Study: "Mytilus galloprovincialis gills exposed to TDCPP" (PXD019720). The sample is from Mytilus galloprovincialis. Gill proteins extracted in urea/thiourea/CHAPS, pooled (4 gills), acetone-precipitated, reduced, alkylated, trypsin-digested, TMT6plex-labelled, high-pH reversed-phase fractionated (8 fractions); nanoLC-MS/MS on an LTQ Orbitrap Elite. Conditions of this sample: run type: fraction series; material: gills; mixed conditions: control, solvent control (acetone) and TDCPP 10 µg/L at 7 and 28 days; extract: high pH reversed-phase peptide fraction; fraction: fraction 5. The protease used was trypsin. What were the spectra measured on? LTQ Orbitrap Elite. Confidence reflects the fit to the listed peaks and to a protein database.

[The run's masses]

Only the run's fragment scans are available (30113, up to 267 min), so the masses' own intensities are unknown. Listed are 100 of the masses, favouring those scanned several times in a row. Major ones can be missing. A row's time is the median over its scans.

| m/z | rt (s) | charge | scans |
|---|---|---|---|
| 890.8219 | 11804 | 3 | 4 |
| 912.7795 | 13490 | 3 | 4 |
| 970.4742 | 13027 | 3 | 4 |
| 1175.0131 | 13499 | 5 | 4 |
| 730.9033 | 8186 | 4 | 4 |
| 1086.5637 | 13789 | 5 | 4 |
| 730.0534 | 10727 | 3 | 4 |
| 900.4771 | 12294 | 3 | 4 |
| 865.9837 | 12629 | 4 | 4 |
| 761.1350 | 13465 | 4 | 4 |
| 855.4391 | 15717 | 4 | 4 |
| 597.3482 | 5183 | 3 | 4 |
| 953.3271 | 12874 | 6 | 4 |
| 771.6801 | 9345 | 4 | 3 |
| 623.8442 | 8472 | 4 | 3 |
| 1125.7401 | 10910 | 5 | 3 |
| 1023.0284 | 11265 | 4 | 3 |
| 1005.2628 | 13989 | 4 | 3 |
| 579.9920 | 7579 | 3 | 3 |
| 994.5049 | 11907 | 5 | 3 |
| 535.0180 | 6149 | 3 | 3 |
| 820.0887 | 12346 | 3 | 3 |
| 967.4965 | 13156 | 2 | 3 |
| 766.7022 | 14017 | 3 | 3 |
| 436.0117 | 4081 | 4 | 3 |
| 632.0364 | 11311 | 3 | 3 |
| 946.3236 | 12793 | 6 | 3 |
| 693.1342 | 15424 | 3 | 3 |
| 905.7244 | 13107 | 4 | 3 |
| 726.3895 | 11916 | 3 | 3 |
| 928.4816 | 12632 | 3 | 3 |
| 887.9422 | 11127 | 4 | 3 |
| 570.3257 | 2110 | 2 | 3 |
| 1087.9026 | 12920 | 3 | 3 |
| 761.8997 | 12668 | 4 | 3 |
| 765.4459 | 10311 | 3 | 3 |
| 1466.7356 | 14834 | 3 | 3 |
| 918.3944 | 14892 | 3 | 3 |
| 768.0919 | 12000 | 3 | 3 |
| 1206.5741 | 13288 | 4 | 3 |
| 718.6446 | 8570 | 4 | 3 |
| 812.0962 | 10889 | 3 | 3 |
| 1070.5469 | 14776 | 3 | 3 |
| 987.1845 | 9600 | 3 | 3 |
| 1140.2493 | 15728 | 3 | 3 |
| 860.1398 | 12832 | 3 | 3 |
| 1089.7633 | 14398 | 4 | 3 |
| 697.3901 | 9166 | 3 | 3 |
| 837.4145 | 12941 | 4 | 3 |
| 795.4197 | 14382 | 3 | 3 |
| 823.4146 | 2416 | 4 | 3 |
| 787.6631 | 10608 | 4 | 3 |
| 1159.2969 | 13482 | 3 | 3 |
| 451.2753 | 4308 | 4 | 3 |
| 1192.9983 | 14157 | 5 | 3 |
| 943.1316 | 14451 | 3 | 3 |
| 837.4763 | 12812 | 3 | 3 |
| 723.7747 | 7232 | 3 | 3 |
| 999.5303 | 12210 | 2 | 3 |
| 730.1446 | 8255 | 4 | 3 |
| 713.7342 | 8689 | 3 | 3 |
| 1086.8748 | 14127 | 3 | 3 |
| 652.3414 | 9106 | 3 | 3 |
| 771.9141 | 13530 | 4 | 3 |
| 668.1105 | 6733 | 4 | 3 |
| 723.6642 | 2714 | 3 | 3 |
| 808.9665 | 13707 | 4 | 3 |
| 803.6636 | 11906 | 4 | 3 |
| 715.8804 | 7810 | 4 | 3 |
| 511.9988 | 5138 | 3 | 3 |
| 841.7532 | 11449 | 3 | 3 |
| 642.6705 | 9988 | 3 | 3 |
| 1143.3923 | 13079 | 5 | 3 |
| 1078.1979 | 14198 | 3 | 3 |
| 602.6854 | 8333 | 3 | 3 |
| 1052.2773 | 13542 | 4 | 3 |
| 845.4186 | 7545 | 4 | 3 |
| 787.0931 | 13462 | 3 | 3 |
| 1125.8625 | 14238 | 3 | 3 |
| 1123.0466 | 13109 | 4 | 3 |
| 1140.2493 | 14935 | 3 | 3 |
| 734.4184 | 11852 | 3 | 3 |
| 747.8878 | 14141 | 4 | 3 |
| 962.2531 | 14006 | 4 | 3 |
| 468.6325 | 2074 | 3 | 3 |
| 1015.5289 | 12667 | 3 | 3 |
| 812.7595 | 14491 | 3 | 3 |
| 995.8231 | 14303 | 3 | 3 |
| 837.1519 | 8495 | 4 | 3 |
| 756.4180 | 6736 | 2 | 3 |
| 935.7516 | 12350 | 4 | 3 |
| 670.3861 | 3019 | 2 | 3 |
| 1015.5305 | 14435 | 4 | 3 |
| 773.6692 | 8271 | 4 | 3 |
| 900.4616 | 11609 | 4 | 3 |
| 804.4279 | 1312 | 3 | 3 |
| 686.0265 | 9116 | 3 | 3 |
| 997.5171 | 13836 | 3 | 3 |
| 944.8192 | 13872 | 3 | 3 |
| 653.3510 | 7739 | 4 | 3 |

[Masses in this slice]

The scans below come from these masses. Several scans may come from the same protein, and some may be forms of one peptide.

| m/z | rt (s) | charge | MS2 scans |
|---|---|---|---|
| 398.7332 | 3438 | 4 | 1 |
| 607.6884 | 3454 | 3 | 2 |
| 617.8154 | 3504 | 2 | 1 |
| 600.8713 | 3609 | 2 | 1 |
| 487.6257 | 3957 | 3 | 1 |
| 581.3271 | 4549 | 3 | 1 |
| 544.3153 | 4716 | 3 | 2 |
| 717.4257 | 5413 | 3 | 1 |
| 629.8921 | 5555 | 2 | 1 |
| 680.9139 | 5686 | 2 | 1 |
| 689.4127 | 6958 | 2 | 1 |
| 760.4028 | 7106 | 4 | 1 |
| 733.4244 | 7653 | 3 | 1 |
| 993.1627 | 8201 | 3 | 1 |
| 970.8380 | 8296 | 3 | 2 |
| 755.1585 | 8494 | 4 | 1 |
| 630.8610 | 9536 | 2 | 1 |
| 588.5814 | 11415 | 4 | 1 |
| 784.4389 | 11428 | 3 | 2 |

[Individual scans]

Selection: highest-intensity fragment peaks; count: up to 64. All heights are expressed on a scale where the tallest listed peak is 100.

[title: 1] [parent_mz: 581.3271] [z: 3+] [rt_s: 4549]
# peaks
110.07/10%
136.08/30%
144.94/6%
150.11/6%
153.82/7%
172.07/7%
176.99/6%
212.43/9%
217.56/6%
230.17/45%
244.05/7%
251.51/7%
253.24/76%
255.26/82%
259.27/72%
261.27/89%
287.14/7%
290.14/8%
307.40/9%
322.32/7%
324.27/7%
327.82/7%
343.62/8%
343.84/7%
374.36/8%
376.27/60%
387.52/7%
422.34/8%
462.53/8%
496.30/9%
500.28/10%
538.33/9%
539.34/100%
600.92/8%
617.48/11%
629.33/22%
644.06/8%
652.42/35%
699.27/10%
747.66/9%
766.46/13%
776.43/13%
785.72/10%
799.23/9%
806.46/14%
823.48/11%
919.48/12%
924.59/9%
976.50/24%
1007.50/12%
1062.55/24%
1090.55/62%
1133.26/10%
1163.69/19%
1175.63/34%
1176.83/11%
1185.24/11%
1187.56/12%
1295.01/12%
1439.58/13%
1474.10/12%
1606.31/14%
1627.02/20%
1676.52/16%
Best candidate: [TMT6plex]-RMETTAGNLYK[TMT6plex]
Confidence: 99%
From: Pyruvate dehydrogenase E1 component subunit alpha (MGAL_10B090288, A0A8B6BVX9)
Peaks accounted for: [(136.08, "Y immonium"), (230.17, "whole tag"), (376.27, "y1"), (500.28, "b2-NH3"), (539.34, "y2"), (629.33, "b3-NH3"), (652.42, "y3"), (766.46, "y4"), (806.46, "y5-NH3"), (823.48, "y5"), (919.48, "b6"), (976.50, "b7"), (1062.55, "a8"), (1090.55, "b8")]

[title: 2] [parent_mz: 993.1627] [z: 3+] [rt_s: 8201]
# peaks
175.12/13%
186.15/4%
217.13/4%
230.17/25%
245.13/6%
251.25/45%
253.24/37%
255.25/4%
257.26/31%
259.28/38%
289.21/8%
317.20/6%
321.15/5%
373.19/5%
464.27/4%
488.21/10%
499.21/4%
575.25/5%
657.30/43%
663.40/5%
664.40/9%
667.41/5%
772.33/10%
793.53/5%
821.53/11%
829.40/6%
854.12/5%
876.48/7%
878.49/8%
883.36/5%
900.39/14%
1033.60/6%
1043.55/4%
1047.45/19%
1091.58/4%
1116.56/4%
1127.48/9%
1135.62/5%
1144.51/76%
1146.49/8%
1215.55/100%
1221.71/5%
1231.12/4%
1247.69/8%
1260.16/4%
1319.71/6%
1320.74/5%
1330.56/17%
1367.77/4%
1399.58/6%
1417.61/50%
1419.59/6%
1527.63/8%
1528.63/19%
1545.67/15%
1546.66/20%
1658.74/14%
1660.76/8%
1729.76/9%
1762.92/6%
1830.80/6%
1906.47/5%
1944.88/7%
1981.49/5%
Best candidate: [TMT6plex]-SFK[TMT6plex]PDNTALQSDAPFQDSTMYR
Confidence: 99%
From: Uncharacterized protein (MGAL_10B021404, A0A8B6H4Z9)
Peaks accounted for: [(175.12, "y1"), (217.13, "PF-CO internal"), (230.17, "whole tag"), (245.13, "PF internal"), (289.21, "a1"), (317.20, "b1"), (321.15, "y2-NH3"), (373.19, "PFQ internal"), (464.27, "b2"), (488.21, "PFQD internal"), (499.21, "PDNTA internal"), (575.25, "PFQDS internal"), (657.30, "y5"), (772.33, "y6"), (793.53, "a3"), (821.53, "b3"), (883.36, "y7-NH3"), (900.39, "y7"), (1033.60, "b5"), (1047.45, "y8"), (1127.48, "y9-NH3"), (1144.51, "y9"), (1215.55, "y10"), (1319.71, "b8"), (1330.56, "y11"), (1399.58, "y12-H2O"), (1417.61, "y12"), (1527.63, "y13-H2O"), (1528.63, "y13-NH3"), (1545.67, "y13"), (1546.66, "y13 isotope"), (1658.74, "y14"), (1729.76, "y15"), (1762.92, "b12"), (1830.80, "y16"), (1944.88, "y17")]

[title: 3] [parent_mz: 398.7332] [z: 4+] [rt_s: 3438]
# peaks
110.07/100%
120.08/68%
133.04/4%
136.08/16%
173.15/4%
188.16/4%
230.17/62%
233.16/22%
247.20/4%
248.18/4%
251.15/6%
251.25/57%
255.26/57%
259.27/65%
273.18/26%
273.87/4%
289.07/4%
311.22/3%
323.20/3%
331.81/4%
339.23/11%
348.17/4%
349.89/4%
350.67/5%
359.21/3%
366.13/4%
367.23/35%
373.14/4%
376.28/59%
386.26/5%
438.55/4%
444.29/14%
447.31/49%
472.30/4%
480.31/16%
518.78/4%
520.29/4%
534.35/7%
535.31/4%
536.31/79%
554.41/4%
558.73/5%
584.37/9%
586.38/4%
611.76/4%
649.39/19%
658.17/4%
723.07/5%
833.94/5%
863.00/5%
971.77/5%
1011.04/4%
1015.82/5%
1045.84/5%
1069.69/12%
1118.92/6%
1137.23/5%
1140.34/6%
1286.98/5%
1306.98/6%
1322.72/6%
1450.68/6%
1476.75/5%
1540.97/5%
Best candidate: [TMT6plex]-HIHLDYHAK[TMT6plex]
Confidence: 60%
From: Isocitrate dehydrogenase [NAD] subunit, mitochondrial (MGAL_10B030335, A0A8B6BIP2), if the peptide is right
Peaks accounted for: [(110.07, "H immonium"), (136.08, "Y immonium"), (230.17, "whole tag"), (339.23, "a1"), (367.23, "b1"), (376.28, "y1"), (447.31, "y2"), (480.31, "b2"), (584.37, "y3")]

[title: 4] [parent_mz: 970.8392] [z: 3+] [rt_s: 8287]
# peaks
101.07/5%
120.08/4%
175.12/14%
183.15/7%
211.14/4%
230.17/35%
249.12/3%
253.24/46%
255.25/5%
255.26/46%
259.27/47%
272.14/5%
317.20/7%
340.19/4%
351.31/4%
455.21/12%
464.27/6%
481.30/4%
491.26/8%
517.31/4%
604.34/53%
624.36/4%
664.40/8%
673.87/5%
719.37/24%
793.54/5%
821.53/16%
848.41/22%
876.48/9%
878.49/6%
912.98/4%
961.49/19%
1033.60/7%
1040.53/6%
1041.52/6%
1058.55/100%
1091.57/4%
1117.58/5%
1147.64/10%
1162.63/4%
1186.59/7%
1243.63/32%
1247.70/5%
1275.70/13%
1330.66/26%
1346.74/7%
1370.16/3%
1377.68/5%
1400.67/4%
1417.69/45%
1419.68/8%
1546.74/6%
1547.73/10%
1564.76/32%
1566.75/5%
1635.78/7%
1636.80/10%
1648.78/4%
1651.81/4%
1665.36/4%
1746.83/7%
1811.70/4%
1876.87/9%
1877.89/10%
Best candidate: [TMT6plex]-SFK[TMT6plex]PDNQAFSSGQPLEDLTTNR
Confidence: 99%
From: Uncharacterized protein (MGAL_10B021404, A0A8B6H4Z9)
Peaks accounted for: [(101.07, "Q immonium"), (120.08, "F immonium"), (175.12, "y1"), (183.15, "PL-CO internal"), (211.14, "PL internal"), (230.17, "whole tag"), (272.14, "y2-NH3"), (317.20, "b1"), (340.19, "PLE internal"), (455.21, "PLED internal"), (464.27, "b2"), (491.26, "y4"), (517.31, "b5 2+"), (604.34, "y5"), (673.87, "b8 2+"), (719.37, "y6"), (793.54, "a3"), (821.53, "b3"), (848.41, "y7"), (961.49, "y8"), (1033.60, "b5"), (1040.53, "y9-H2O"), (1041.52, "y9-NH3"), (1058.55, "y9"), (1147.64, "b6"), (1243.63, "y11"), (1275.70, "b7"), (1330.66, "y12"), (1346.74, "b8"), (1400.67, "y13-NH3"), (1417.69, "y13"), (1546.74, "y14-H2O"), (1547.73, "y14-NH3"), (1564.76, "y14"), (1635.78, "y15"), (1746.83, "y16-NH3"), (1877.89, "y17")]

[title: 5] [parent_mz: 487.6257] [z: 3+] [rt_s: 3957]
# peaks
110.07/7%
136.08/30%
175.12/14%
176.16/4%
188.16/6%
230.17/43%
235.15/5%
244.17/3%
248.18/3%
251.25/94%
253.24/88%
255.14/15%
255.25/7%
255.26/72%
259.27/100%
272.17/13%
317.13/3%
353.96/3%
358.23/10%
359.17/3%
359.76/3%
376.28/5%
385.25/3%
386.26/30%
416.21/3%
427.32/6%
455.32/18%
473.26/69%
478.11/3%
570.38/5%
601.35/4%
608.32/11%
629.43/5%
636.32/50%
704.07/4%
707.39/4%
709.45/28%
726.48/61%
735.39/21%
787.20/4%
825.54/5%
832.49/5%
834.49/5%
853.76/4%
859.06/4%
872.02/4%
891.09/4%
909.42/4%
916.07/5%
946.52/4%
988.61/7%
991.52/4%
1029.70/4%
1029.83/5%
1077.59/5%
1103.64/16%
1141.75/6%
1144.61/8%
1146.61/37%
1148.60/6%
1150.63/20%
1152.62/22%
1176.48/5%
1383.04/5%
Best candidate: [TMT6plex]-QDYVPK[TMT6plex]PR
Confidence: 99%
From: Uncharacterized protein (MGAL_10B021404, A0A8B6H4Z9)
Peaks accounted for: [(136.08, "Y immonium"), (175.12, "y1"), (230.17, "whole tag"), (255.14, "y2-NH3"), (272.17, "y2"), (358.23, "b1"), (473.26, "b2"), (608.32, "a3"), (629.43, "y3"), (636.32, "b3"), (707.39, "a4"), (709.45, "y4-NH3"), (726.48, "y4"), (735.39, "b4"), (825.54, "y5"), (988.61, "y6"), (1103.64, "y7")]

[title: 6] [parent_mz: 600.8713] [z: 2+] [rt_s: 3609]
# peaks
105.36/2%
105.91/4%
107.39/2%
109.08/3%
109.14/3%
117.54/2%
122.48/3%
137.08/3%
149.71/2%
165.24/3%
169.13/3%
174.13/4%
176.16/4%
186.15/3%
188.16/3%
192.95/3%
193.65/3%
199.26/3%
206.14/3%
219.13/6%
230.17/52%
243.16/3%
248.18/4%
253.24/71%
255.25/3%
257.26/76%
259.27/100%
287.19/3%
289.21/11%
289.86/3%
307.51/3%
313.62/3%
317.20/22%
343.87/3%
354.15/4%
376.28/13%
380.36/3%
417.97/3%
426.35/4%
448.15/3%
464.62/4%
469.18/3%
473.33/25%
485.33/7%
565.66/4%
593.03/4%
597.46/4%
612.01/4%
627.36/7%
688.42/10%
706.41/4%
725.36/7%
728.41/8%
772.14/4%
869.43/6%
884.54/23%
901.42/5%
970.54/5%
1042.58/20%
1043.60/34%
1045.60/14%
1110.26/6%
Best candidate: [TMT6plex]-SPVNTPK[TMT6plex]
Confidence: 90%
From: non-specific serine/threonine protein kinase (MGAL_10B013863, A0A8B6E3Z5)
Peaks accounted for: [(230.17, "whole tag"), (289.21, "a1"), (317.20, "b1"), (376.28, "y1"), (473.33, "y2"), (485.33, "a3"), (627.36, "b4"), (688.42, "y4"), (728.41, "b5"), (884.54, "y6")]

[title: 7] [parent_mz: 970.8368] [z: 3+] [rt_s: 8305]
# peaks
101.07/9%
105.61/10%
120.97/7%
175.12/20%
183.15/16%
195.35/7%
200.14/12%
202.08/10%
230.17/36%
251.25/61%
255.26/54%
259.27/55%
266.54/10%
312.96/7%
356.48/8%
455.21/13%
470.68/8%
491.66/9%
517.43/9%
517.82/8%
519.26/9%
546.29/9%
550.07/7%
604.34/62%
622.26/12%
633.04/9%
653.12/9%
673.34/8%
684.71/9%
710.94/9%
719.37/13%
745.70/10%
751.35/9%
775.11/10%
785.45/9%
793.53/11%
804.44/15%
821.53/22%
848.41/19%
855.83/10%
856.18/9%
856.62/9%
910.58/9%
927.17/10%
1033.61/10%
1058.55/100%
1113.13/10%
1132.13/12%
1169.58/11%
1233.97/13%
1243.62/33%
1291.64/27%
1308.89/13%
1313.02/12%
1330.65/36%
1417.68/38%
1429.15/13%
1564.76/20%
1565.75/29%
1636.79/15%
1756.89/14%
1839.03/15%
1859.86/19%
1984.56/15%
Same precursor as scan 4 and at about the same time. Recurring here: scan 4's y5, y6, y7, y9, y11, y12, y13 and y14.
Best candidate: [TMT6plex]-SFK[TMT6plex]PDNQAFSSGQPLEDLTTNR
Confidence: 99%
From: Uncharacterized protein (MGAL_10B021404, A0A8B6H4Z9)
Peaks accounted for: [(101.07, "Q immonium"), (175.12, "y1"), (230.17, "whole tag"), (455.21, "PLED internal"), (604.34, "y5"), (719.37, "y6"), (793.53, "a3"), (821.53, "b3"), (848.41, "y7"), (1033.61, "b5"), (1058.55, "y9"), (1169.58, "y10-NH3"), (1243.62, "y11"), (1330.65, "y12"), (1417.68, "y13"), (1564.76, "y14"), (1565.75, "y14 isotope"), (1859.86, "y17-H2O")]

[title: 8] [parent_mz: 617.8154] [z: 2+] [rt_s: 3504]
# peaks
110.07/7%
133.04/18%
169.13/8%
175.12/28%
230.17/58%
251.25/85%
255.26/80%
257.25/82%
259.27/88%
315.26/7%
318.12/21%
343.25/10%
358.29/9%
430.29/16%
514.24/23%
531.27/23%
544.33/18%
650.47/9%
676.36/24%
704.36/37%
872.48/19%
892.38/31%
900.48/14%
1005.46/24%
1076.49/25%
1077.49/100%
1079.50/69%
Best candidate: [TMT6plex]-LSNC[Carbamidomethyl]PVC[Carbamidomethyl]R
Confidence: 95%
From: Baculoviral IAP repeat-containing protein 7/8 (MGAL_10B075667, A0A8B6HNS7)
Peaks accounted for: [(133.04, "C(cam) immonium"), (175.12, "y1"), (230.17, "whole tag"), (315.26, "a1"), (318.12, "y2-NH3"), (343.25, "b1"), (430.29, "b2"), (514.24, "y4-NH3"), (531.27, "y4"), (544.33, "b3"), (676.36, "a4"), (704.36, "b4"), (872.48, "a6"), (892.38, "y7"), (900.48, "b6")]

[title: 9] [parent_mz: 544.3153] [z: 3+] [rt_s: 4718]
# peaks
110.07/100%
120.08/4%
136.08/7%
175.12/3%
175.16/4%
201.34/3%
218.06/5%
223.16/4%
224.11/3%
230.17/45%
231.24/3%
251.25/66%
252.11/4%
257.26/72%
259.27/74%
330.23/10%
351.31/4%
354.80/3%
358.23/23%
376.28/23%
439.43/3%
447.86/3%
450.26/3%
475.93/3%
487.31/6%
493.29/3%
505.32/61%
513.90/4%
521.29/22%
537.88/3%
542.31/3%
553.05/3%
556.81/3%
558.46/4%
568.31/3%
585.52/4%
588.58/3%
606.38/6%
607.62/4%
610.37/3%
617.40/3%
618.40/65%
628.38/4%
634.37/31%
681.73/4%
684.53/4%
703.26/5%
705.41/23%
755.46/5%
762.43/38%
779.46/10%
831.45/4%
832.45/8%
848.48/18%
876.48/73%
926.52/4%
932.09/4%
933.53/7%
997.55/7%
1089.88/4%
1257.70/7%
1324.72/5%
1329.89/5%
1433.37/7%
Best candidate: [TMT6plex]-QYLAGNHLEK[TMT6plex]
Confidence: 99%
From: Steroid 21-hydroxylase (MGAL_10B020497, A0A8B6CKP9)
Peaks accounted for: [(110.07, "H immonium"), (136.08, "Y immonium"), (224.11, "NH-CO internal"), (230.17, "whole tag"), (252.11, "NH internal"), (330.23, "a1"), (358.23, "b1"), (376.28, "y1"), (487.31, "y2-H2O"), (493.29, "a2"), (505.32, "y2"), (521.29, "b2"), (606.38, "a3"), (618.40, "y3"), (634.37, "b3"), (705.41, "b4"), (755.46, "y4"), (762.43, "b5"), (848.48, "a6"), (876.48, "b6"), (926.52, "y6"), (997.55, "y7")]

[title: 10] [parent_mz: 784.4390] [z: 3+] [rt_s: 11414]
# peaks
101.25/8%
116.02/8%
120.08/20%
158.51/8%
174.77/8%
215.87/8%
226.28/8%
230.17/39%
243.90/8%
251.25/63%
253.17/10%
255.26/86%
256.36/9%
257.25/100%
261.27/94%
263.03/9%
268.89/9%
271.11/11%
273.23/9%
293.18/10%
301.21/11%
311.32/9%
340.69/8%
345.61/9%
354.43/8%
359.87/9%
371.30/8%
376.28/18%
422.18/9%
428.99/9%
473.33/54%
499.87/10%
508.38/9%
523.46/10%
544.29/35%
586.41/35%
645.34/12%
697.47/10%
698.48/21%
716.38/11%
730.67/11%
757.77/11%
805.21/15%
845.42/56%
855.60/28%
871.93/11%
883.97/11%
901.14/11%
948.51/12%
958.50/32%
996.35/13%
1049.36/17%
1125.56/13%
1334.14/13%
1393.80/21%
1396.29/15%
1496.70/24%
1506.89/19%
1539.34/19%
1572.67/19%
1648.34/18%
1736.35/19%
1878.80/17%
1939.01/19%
Best candidate: [TMT6plex]-AQDTAELFFEDIRLPK[TMT6plex]
Confidence: 99%
From: Long-chain-acyl-CoA dehydrogenase (MGAL_10B011038, A0A8B6FHR5)
Peaks accounted for: [(120.08, "F immonium"), (230.17, "whole tag"), (301.21, "b1"), (376.28, "y1"), (473.33, "y2"), (544.29, "b3"), (586.41, "y3"), (645.34, "b4"), (716.38, "b5"), (845.42, "b6"), (855.60, "y5"), (958.50, "b7"), (1393.80, "y9"), (1496.70, "b11"), (1506.89, "y10")]

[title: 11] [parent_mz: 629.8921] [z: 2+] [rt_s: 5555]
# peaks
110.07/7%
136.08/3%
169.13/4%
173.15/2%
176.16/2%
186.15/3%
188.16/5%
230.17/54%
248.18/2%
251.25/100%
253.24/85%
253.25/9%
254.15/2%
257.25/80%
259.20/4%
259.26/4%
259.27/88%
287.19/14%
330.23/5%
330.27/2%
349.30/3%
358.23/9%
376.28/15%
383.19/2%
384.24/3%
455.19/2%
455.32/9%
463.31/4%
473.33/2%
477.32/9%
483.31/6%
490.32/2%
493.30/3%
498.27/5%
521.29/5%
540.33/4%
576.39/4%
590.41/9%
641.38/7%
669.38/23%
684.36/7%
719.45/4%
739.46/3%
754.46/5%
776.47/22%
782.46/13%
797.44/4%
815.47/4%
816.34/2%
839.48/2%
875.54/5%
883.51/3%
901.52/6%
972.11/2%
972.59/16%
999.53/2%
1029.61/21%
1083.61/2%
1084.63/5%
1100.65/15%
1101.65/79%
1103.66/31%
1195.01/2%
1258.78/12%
Best candidate: [TMT6plex]-GPVGELTK[TMT6plex]
Confidence: 99%
From: Uncharacterized protein (MGAL_10B021404, A0A8B6H4Z9)
Peaks accounted for: [(230.17, "whole tag"), (259.20, "a1"), (287.19, "b1"), (376.28, "y1"), (384.24, "b2"), (455.32, "a3"), (477.32, "y2"), (483.31, "b3"), (540.33, "b4"), (590.41, "y3"), (641.38, "a5"), (669.38, "b5"), (719.45, "y4"), (754.46, "a6"), (776.47, "y5"), (782.46, "b6"), (875.54, "y6"), (883.51, "b7"), (972.59, "y7"), (1258.78, "precursor")]

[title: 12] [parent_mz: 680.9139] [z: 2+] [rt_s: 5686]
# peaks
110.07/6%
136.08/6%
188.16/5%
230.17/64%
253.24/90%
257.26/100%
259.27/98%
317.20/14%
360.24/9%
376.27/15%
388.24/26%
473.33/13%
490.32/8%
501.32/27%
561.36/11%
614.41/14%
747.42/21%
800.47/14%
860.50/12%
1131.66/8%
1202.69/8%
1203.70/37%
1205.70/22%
Best candidate: [TMT6plex]-SALLGEANK[TMT6plex]
Confidence: 99%
From: Long-chain-acyl-CoA dehydrogenase (MGAL_10B011038, A0A8B6FHR5)
Peaks accounted for: [(230.17, "whole tag"), (317.20, "b1"), (360.24, "a2"), (376.27, "y1"), (388.24, "b2"), (473.33, "a3"), (490.32, "y2"), (501.32, "b3"), (561.36, "y3"), (614.41, "b4"), (747.42, "y5"), (800.47, "b6"), (860.50, "y6")]

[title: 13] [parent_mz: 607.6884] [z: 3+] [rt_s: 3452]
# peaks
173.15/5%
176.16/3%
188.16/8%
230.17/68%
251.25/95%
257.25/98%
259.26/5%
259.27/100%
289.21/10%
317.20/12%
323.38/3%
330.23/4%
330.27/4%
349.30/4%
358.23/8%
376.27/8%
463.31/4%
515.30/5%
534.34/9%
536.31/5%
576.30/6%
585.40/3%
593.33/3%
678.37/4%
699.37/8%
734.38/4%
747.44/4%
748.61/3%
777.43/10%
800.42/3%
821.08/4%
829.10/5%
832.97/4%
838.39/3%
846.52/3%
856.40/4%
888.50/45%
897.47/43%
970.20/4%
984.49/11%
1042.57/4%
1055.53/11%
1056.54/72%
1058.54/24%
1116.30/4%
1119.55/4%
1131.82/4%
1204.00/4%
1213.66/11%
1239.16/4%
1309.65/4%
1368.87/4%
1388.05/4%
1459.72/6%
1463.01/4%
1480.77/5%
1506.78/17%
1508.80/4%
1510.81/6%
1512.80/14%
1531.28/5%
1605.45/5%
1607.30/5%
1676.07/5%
Best candidate: [TMT6plex]-QSMK[TMT6plex]PQEASK[TMT6plex]
Confidence: 90%
From: Uncharacterized protein (MGAL_10B021404, A0A8B6H4Z9)
Peaks accounted for: [(230.17, "whole tag"), (330.23, "a1"), (358.23, "b1"), (376.27, "y1"), (463.31, "y2"), (534.34, "y3"), (576.30, "b3"), (888.50, "y6")]

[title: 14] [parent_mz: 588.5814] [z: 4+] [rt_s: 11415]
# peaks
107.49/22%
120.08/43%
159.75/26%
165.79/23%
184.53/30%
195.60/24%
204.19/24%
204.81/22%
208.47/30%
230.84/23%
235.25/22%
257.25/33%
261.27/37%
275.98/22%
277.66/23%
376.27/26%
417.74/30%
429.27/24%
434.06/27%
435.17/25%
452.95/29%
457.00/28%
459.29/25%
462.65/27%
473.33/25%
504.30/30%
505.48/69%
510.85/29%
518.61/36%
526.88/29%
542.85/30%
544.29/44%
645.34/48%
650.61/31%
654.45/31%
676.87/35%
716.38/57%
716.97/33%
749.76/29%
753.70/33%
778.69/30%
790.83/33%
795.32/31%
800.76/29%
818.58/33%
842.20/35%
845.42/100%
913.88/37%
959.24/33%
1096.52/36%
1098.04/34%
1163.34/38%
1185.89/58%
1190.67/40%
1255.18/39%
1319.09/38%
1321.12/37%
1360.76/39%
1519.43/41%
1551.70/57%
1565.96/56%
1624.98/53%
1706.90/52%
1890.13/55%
The same neutral mass as scan 10, at another charge and at about the same time. Recurring here: that scan's b3, b4, b5, b6, y1 and y2.
Best candidate: [TMT6plex]-AQDTAELFFEDIRLPK[TMT6plex]
Confidence: 90%
From: Long-chain-acyl-CoA dehydrogenase (MGAL_10B011038, A0A8B6FHR5)
Peaks accounted for: [(120.08, "F immonium"), (376.27, "y1"), (429.27, "b2"), (473.33, "y2"), (544.29, "b3"), (645.34, "b4"), (716.38, "b5"), (845.42, "b6")]

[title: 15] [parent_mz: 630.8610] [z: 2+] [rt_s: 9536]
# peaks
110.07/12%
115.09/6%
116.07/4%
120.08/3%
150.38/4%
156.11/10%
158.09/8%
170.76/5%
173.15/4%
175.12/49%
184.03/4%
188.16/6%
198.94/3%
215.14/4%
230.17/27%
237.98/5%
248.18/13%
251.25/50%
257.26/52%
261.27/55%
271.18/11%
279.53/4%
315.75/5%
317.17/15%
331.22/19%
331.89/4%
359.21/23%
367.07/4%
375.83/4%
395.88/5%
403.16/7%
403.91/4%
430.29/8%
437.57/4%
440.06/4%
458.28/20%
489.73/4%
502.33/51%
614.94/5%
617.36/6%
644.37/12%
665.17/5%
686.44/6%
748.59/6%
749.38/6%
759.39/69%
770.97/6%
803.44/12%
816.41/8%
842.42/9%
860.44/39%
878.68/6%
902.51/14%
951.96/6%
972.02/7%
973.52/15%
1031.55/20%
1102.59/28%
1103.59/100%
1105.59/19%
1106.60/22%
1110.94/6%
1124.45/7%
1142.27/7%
Best candidate: [TMT6plex]-EVWDTLLR
Confidence: 99%
From: TROVE domain-containing protein (AM593_04239, A0A3L5TT78)
Peaks accounted for: [(158.09, "y1-NH3"), (175.12, "y1"), (230.17, "whole tag"), (271.18, "y2-NH3"), (331.22, "a1"), (359.21, "b1"), (403.16, "WDT internal"), (430.29, "a2"), (458.28, "b2"), (502.33, "y4"), (617.36, "y5"), (644.37, "b3"), (759.39, "b4"), (803.44, "y6"), (842.42, "b5-H2O"), (860.44, "b5"), (902.51, "y7"), (973.52, "b6")]

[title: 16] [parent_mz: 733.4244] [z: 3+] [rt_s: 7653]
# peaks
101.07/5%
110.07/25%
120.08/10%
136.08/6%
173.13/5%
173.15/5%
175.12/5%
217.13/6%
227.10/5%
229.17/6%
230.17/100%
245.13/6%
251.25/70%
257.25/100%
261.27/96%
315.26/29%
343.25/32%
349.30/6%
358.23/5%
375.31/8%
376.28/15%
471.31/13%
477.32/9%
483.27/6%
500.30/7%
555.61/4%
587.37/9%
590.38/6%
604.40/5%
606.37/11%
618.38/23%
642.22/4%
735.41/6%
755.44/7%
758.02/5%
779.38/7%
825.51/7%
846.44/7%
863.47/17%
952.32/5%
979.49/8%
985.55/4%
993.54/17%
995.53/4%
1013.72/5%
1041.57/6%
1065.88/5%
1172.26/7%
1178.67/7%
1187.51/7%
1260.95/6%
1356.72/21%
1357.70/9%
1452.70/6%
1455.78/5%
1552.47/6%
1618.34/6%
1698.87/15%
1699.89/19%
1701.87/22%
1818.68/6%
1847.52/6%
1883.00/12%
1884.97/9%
Best candidate: [TMT6plex]-IPFVRPAPIDQEETK[TMT6plex]
Confidence: 99%
From: serine--tRNA ligase (MGAL_10B017460, A0A8B6DXE5)
Peaks accounted for: [(101.07, "Q immonium"), (120.08, "F immonium"), (230.17, "whole tag"), (315.26, "a1"), (343.25, "b1"), (376.28, "y1"), (477.32, "y2"), (587.37, "b3"), (606.37, "y3"), (735.41, "y4"), (825.51, "b5-NH3"), (846.44, "y5-NH3"), (863.47, "y5"), (1356.72, "y10")]

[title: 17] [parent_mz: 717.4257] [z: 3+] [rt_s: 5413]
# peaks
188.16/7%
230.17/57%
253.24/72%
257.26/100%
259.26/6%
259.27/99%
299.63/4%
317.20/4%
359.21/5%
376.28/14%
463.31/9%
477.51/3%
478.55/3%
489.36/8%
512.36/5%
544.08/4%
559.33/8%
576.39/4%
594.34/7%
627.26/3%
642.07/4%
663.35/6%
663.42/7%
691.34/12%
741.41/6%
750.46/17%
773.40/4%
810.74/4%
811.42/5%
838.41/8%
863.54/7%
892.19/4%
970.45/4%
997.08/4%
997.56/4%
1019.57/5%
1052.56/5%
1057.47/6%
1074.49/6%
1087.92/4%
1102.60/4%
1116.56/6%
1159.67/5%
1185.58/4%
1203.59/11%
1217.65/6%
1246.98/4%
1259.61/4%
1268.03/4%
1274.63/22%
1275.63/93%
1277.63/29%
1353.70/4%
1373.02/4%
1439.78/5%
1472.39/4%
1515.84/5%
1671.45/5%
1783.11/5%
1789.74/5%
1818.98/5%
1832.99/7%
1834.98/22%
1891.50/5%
Best candidate: [TMT6plex]-ETVK[TMT6plex]NEQLSSSLK[TMT6plex]
Confidence: 90%
From: Probable glutamine--tRNA ligase (MGAL_10B092239B, A0A8B6FWA8)
Peaks accounted for: [(230.17, "whole tag"), (359.21, "b1"), (376.28, "y1"), (489.36, "y2"), (559.33, "b3"), (576.39, "y3"), (663.42, "y4"), (750.46, "y5"), (863.54, "y6"), (1159.67, "b6"), (1217.65, "y9-NH3")]
Likely also present: [TMT6plex]-SGTSEFMSK[TMT6plex]/2 at m/z 716.38, with y2 463.31, y3 594.34, b5 691.34, y4 741.41, b6 838.41

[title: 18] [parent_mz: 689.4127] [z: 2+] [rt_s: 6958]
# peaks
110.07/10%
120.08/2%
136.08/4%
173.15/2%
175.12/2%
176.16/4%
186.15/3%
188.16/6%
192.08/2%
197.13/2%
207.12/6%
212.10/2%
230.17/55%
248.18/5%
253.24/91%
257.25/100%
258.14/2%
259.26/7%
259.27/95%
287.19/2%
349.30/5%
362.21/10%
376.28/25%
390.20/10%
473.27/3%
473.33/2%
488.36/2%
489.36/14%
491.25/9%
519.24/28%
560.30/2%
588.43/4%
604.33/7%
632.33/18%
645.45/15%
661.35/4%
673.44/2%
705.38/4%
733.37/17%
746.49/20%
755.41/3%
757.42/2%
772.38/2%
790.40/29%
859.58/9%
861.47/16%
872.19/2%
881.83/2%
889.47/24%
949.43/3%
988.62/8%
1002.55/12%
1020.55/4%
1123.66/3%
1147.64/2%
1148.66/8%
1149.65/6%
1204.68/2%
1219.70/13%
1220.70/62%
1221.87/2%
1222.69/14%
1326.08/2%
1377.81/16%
Best candidate: [TMT6plex]-C[Carbamidomethyl]ELTGVLK[TMT6plex]
Confidence: 99%
From: F-actin-capping protein subunit alpha (MGAL_10B035843, A0A8B6DYJ0)
Peaks accounted for: [(230.17, "whole tag"), (258.14, "TGV internal"), (362.21, "a1"), (376.28, "y1"), (390.20, "b1"), (489.36, "y2"), (491.25, "a2"), (519.24, "b2"), (588.43, "y3"), (604.33, "a3"), (632.33, "b3"), (645.45, "y4"), (705.38, "a4"), (733.37, "b4"), (746.49, "y5"), (772.38, "b5-H2O"), (790.40, "b5"), (859.58, "y6"), (861.47, "a6"), (889.47, "b6"), (988.62, "y7"), (1002.55, "b7"), (1377.81, "precursor")]

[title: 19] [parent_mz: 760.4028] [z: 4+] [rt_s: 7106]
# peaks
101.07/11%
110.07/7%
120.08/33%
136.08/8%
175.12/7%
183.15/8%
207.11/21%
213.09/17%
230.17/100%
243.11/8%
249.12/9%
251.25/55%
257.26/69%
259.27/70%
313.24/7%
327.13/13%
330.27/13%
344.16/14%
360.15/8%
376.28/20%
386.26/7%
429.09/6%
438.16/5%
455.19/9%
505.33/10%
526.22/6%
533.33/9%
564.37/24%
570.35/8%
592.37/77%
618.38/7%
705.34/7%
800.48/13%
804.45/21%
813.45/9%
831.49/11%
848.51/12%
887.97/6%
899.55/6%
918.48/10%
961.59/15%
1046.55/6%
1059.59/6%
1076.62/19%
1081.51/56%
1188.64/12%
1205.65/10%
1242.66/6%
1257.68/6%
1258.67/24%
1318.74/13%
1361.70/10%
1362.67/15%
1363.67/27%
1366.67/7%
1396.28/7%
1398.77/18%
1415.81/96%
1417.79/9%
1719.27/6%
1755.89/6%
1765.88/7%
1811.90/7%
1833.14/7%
Best candidate: SFK[TMT6plex]PDNQAFSSGQPLEDLTTNRK[TMT6plex]
Confidence: 99%
From: Uncharacterized protein (MGAL_10B021404, A0A8B6H4Z9)
Peaks accounted for: [(101.07, "Q immonium"), (120.08, "F immonium"), (207.11, "a2"), (230.17, "whole tag"), (327.13, "PDN internal"), (360.15, "SSGQ internal"), (376.28, "y1"), (455.19, "PDNQ internal"), (526.22, "PDNQA internal"), (564.37, "a3"), (592.37, "b3"), (804.45, "b5"), (831.49, "y5-NH3"), (848.51, "y5"), (887.97, "y14 2+"), (918.48, "b6"), (961.59, "y6"), (1046.55, "b7"), (1059.59, "y7-NH3"), (1076.62, "y7"), (1188.64, "y8-NH3"), (1205.65, "y8"), (1318.74, "y9"), (1398.77, "y10-NH3"), (1415.81, "y10")]

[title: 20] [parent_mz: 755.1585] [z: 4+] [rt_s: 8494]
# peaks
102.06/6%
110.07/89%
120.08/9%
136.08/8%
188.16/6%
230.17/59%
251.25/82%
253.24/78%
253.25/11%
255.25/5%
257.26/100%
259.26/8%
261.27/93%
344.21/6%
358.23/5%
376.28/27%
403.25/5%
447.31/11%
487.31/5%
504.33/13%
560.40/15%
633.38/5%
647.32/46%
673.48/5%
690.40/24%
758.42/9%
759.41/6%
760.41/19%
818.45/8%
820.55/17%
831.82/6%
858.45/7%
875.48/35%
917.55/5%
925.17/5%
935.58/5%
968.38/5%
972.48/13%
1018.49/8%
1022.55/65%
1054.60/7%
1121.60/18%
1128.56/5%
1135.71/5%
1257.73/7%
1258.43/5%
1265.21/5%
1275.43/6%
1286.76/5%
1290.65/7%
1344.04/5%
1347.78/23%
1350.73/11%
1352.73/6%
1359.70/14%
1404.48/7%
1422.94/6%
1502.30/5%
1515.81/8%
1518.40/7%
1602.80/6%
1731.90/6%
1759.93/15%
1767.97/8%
Best candidate: [TMT6plex]-QIK[TMT6plex]NEWEEPFHVFGQGEQK[TMT6plex]
Confidence: 99%
From: Mab-21-like nucleotidyltransferase domain-containing protein (MGAL_10B028545, A0A8B6GA12)
Peaks accounted for: [(102.06, "E immonium"), (110.07, "H immonium"), (120.08, "F immonium"), (230.17, "whole tag"), (358.23, "b1"), (376.28, "y1"), (487.31, "y2-NH3"), (504.33, "y2"), (633.38, "y3"), (690.40, "y4"), (758.42, "b8 2+"), (818.45, "y5"), (858.45, "y6-NH3"), (875.48, "y6"), (1022.55, "y7"), (1121.60, "y8"), (1257.73, "b6"), (1515.81, "b8"), (1759.93, "b10")]

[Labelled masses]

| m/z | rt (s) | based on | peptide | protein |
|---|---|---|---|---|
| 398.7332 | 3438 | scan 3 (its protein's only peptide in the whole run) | [TMT6plex]-HIHLDYHAK[TMT6plex] (uncertain) | Isocitrate dehydrogenase [NAD] subunit, mitochondrial (A0A8B6BIP2), if the peptide is right (rests on one peptide) |
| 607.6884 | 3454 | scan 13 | [TMT6plex]-QSMK[TMT6plex]PQEASK[TMT6plex] | Uncharacterized protein (A0A8B6H4Z9) |
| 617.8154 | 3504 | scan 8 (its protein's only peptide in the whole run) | [TMT6plex]-LSNC[Carbamidomethyl]PVC[Carbamidomethyl]R | Baculoviral IAP repeat-containing protein 7/8 (A0A8B6HNS7) (rests on one peptide) |
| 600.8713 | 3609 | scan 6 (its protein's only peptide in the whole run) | [TMT6plex]-SPVNTPK[TMT6plex] | non-specific serine/threonine protein kinase (A0A8B6E3Z5) (rests on one peptide) |
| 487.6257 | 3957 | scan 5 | [TMT6plex]-QDYVPK[TMT6plex]PR | Uncharacterized protein (A0A8B6H4Z9) |
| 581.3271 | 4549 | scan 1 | [TMT6plex]-RMETTAGNLYK[TMT6plex] | Pyruvate dehydrogenase E1 component subunit alpha (A0A8B6BVX9) |
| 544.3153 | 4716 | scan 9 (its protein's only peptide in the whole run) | [TMT6plex]-QYLAGNHLEK[TMT6plex] | Steroid 21-hydroxylase (A0A8B6CKP9) (rests on one peptide) |
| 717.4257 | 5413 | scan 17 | [TMT6plex]-ETVK[TMT6plex]NEQLSSSLK[TMT6plex] | Probable glutamine--tRNA ligase (A0A8B6FWA8) |
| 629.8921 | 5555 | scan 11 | [TMT6plex]-GPVGELTK[TMT6plex] | Uncharacterized protein (A0A8B6H4Z9) |
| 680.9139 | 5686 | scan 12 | [TMT6plex]-SALLGEANK[TMT6plex] | Long-chain-acyl-CoA dehydrogenase (A0A8B6FHR5) |
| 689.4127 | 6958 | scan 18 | [TMT6plex]-C[Carbamidomethyl]ELTGVLK[TMT6plex] | F-actin-capping protein subunit alpha (A0A8B6DYJ0) |
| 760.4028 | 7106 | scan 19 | SFK[TMT6plex]PDNQAFSSGQPLEDLTTNRK[TMT6plex] | Uncharacterized protein (A0A8B6H4Z9) |
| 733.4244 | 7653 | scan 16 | [TMT6plex]-IPFVRPAPIDQEETK[TMT6plex] | serine--tRNA ligase (A0A8B6DXE5) |
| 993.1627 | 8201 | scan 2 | [TMT6plex]-SFK[TMT6plex]PDNTALQSDAPFQDSTMYR | Uncharacterized protein (A0A8B6H4Z9) |
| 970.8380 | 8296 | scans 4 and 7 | [TMT6plex]-SFK[TMT6plex]PDNQAFSSGQPLEDLTTNR | Uncharacterized protein (A0A8B6H4Z9) |
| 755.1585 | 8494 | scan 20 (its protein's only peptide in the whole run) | [TMT6plex]-QIK[TMT6plex]NEWEEPFHVFGQGEQK[TMT6plex] | Mab-21-like nucleotidyltransferase domain-containing protein (A0A8B6GA12) (rests on one peptide) |
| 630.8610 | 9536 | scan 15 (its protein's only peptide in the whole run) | [TMT6plex]-EVWDTLLR | TROVE domain-containing protein (A0A3L5TT78) (rests on one peptide) |
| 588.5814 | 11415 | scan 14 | [TMT6plex]-AQDTAELFFEDIRLPK[TMT6plex] | Long-chain-acyl-CoA dehydrogenase (A0A8B6FHR5) |
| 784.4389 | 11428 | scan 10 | [TMT6plex]-AQDTAELFFEDIRLPK[TMT6plex] | Long-chain-acyl-CoA dehydrogenase (A0A8B6FHR5) |

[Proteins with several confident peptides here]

- Scans 2, 4, 5, 7, 11, 13 and 19: 6 peptides of Uncharacterized protein (MGAL_10B021404, A0A8B6H4Z9). These scans cover residues 182-191, 242-272 and 384-413 of its 449 residues.
- Scans 10, 12 and 14: 2 peptides of Long-chain-acyl-CoA dehydrogenase (MGAL_10B011038, A0A8B6FHR5). These scans cover residues 321-345 of its 495 residues.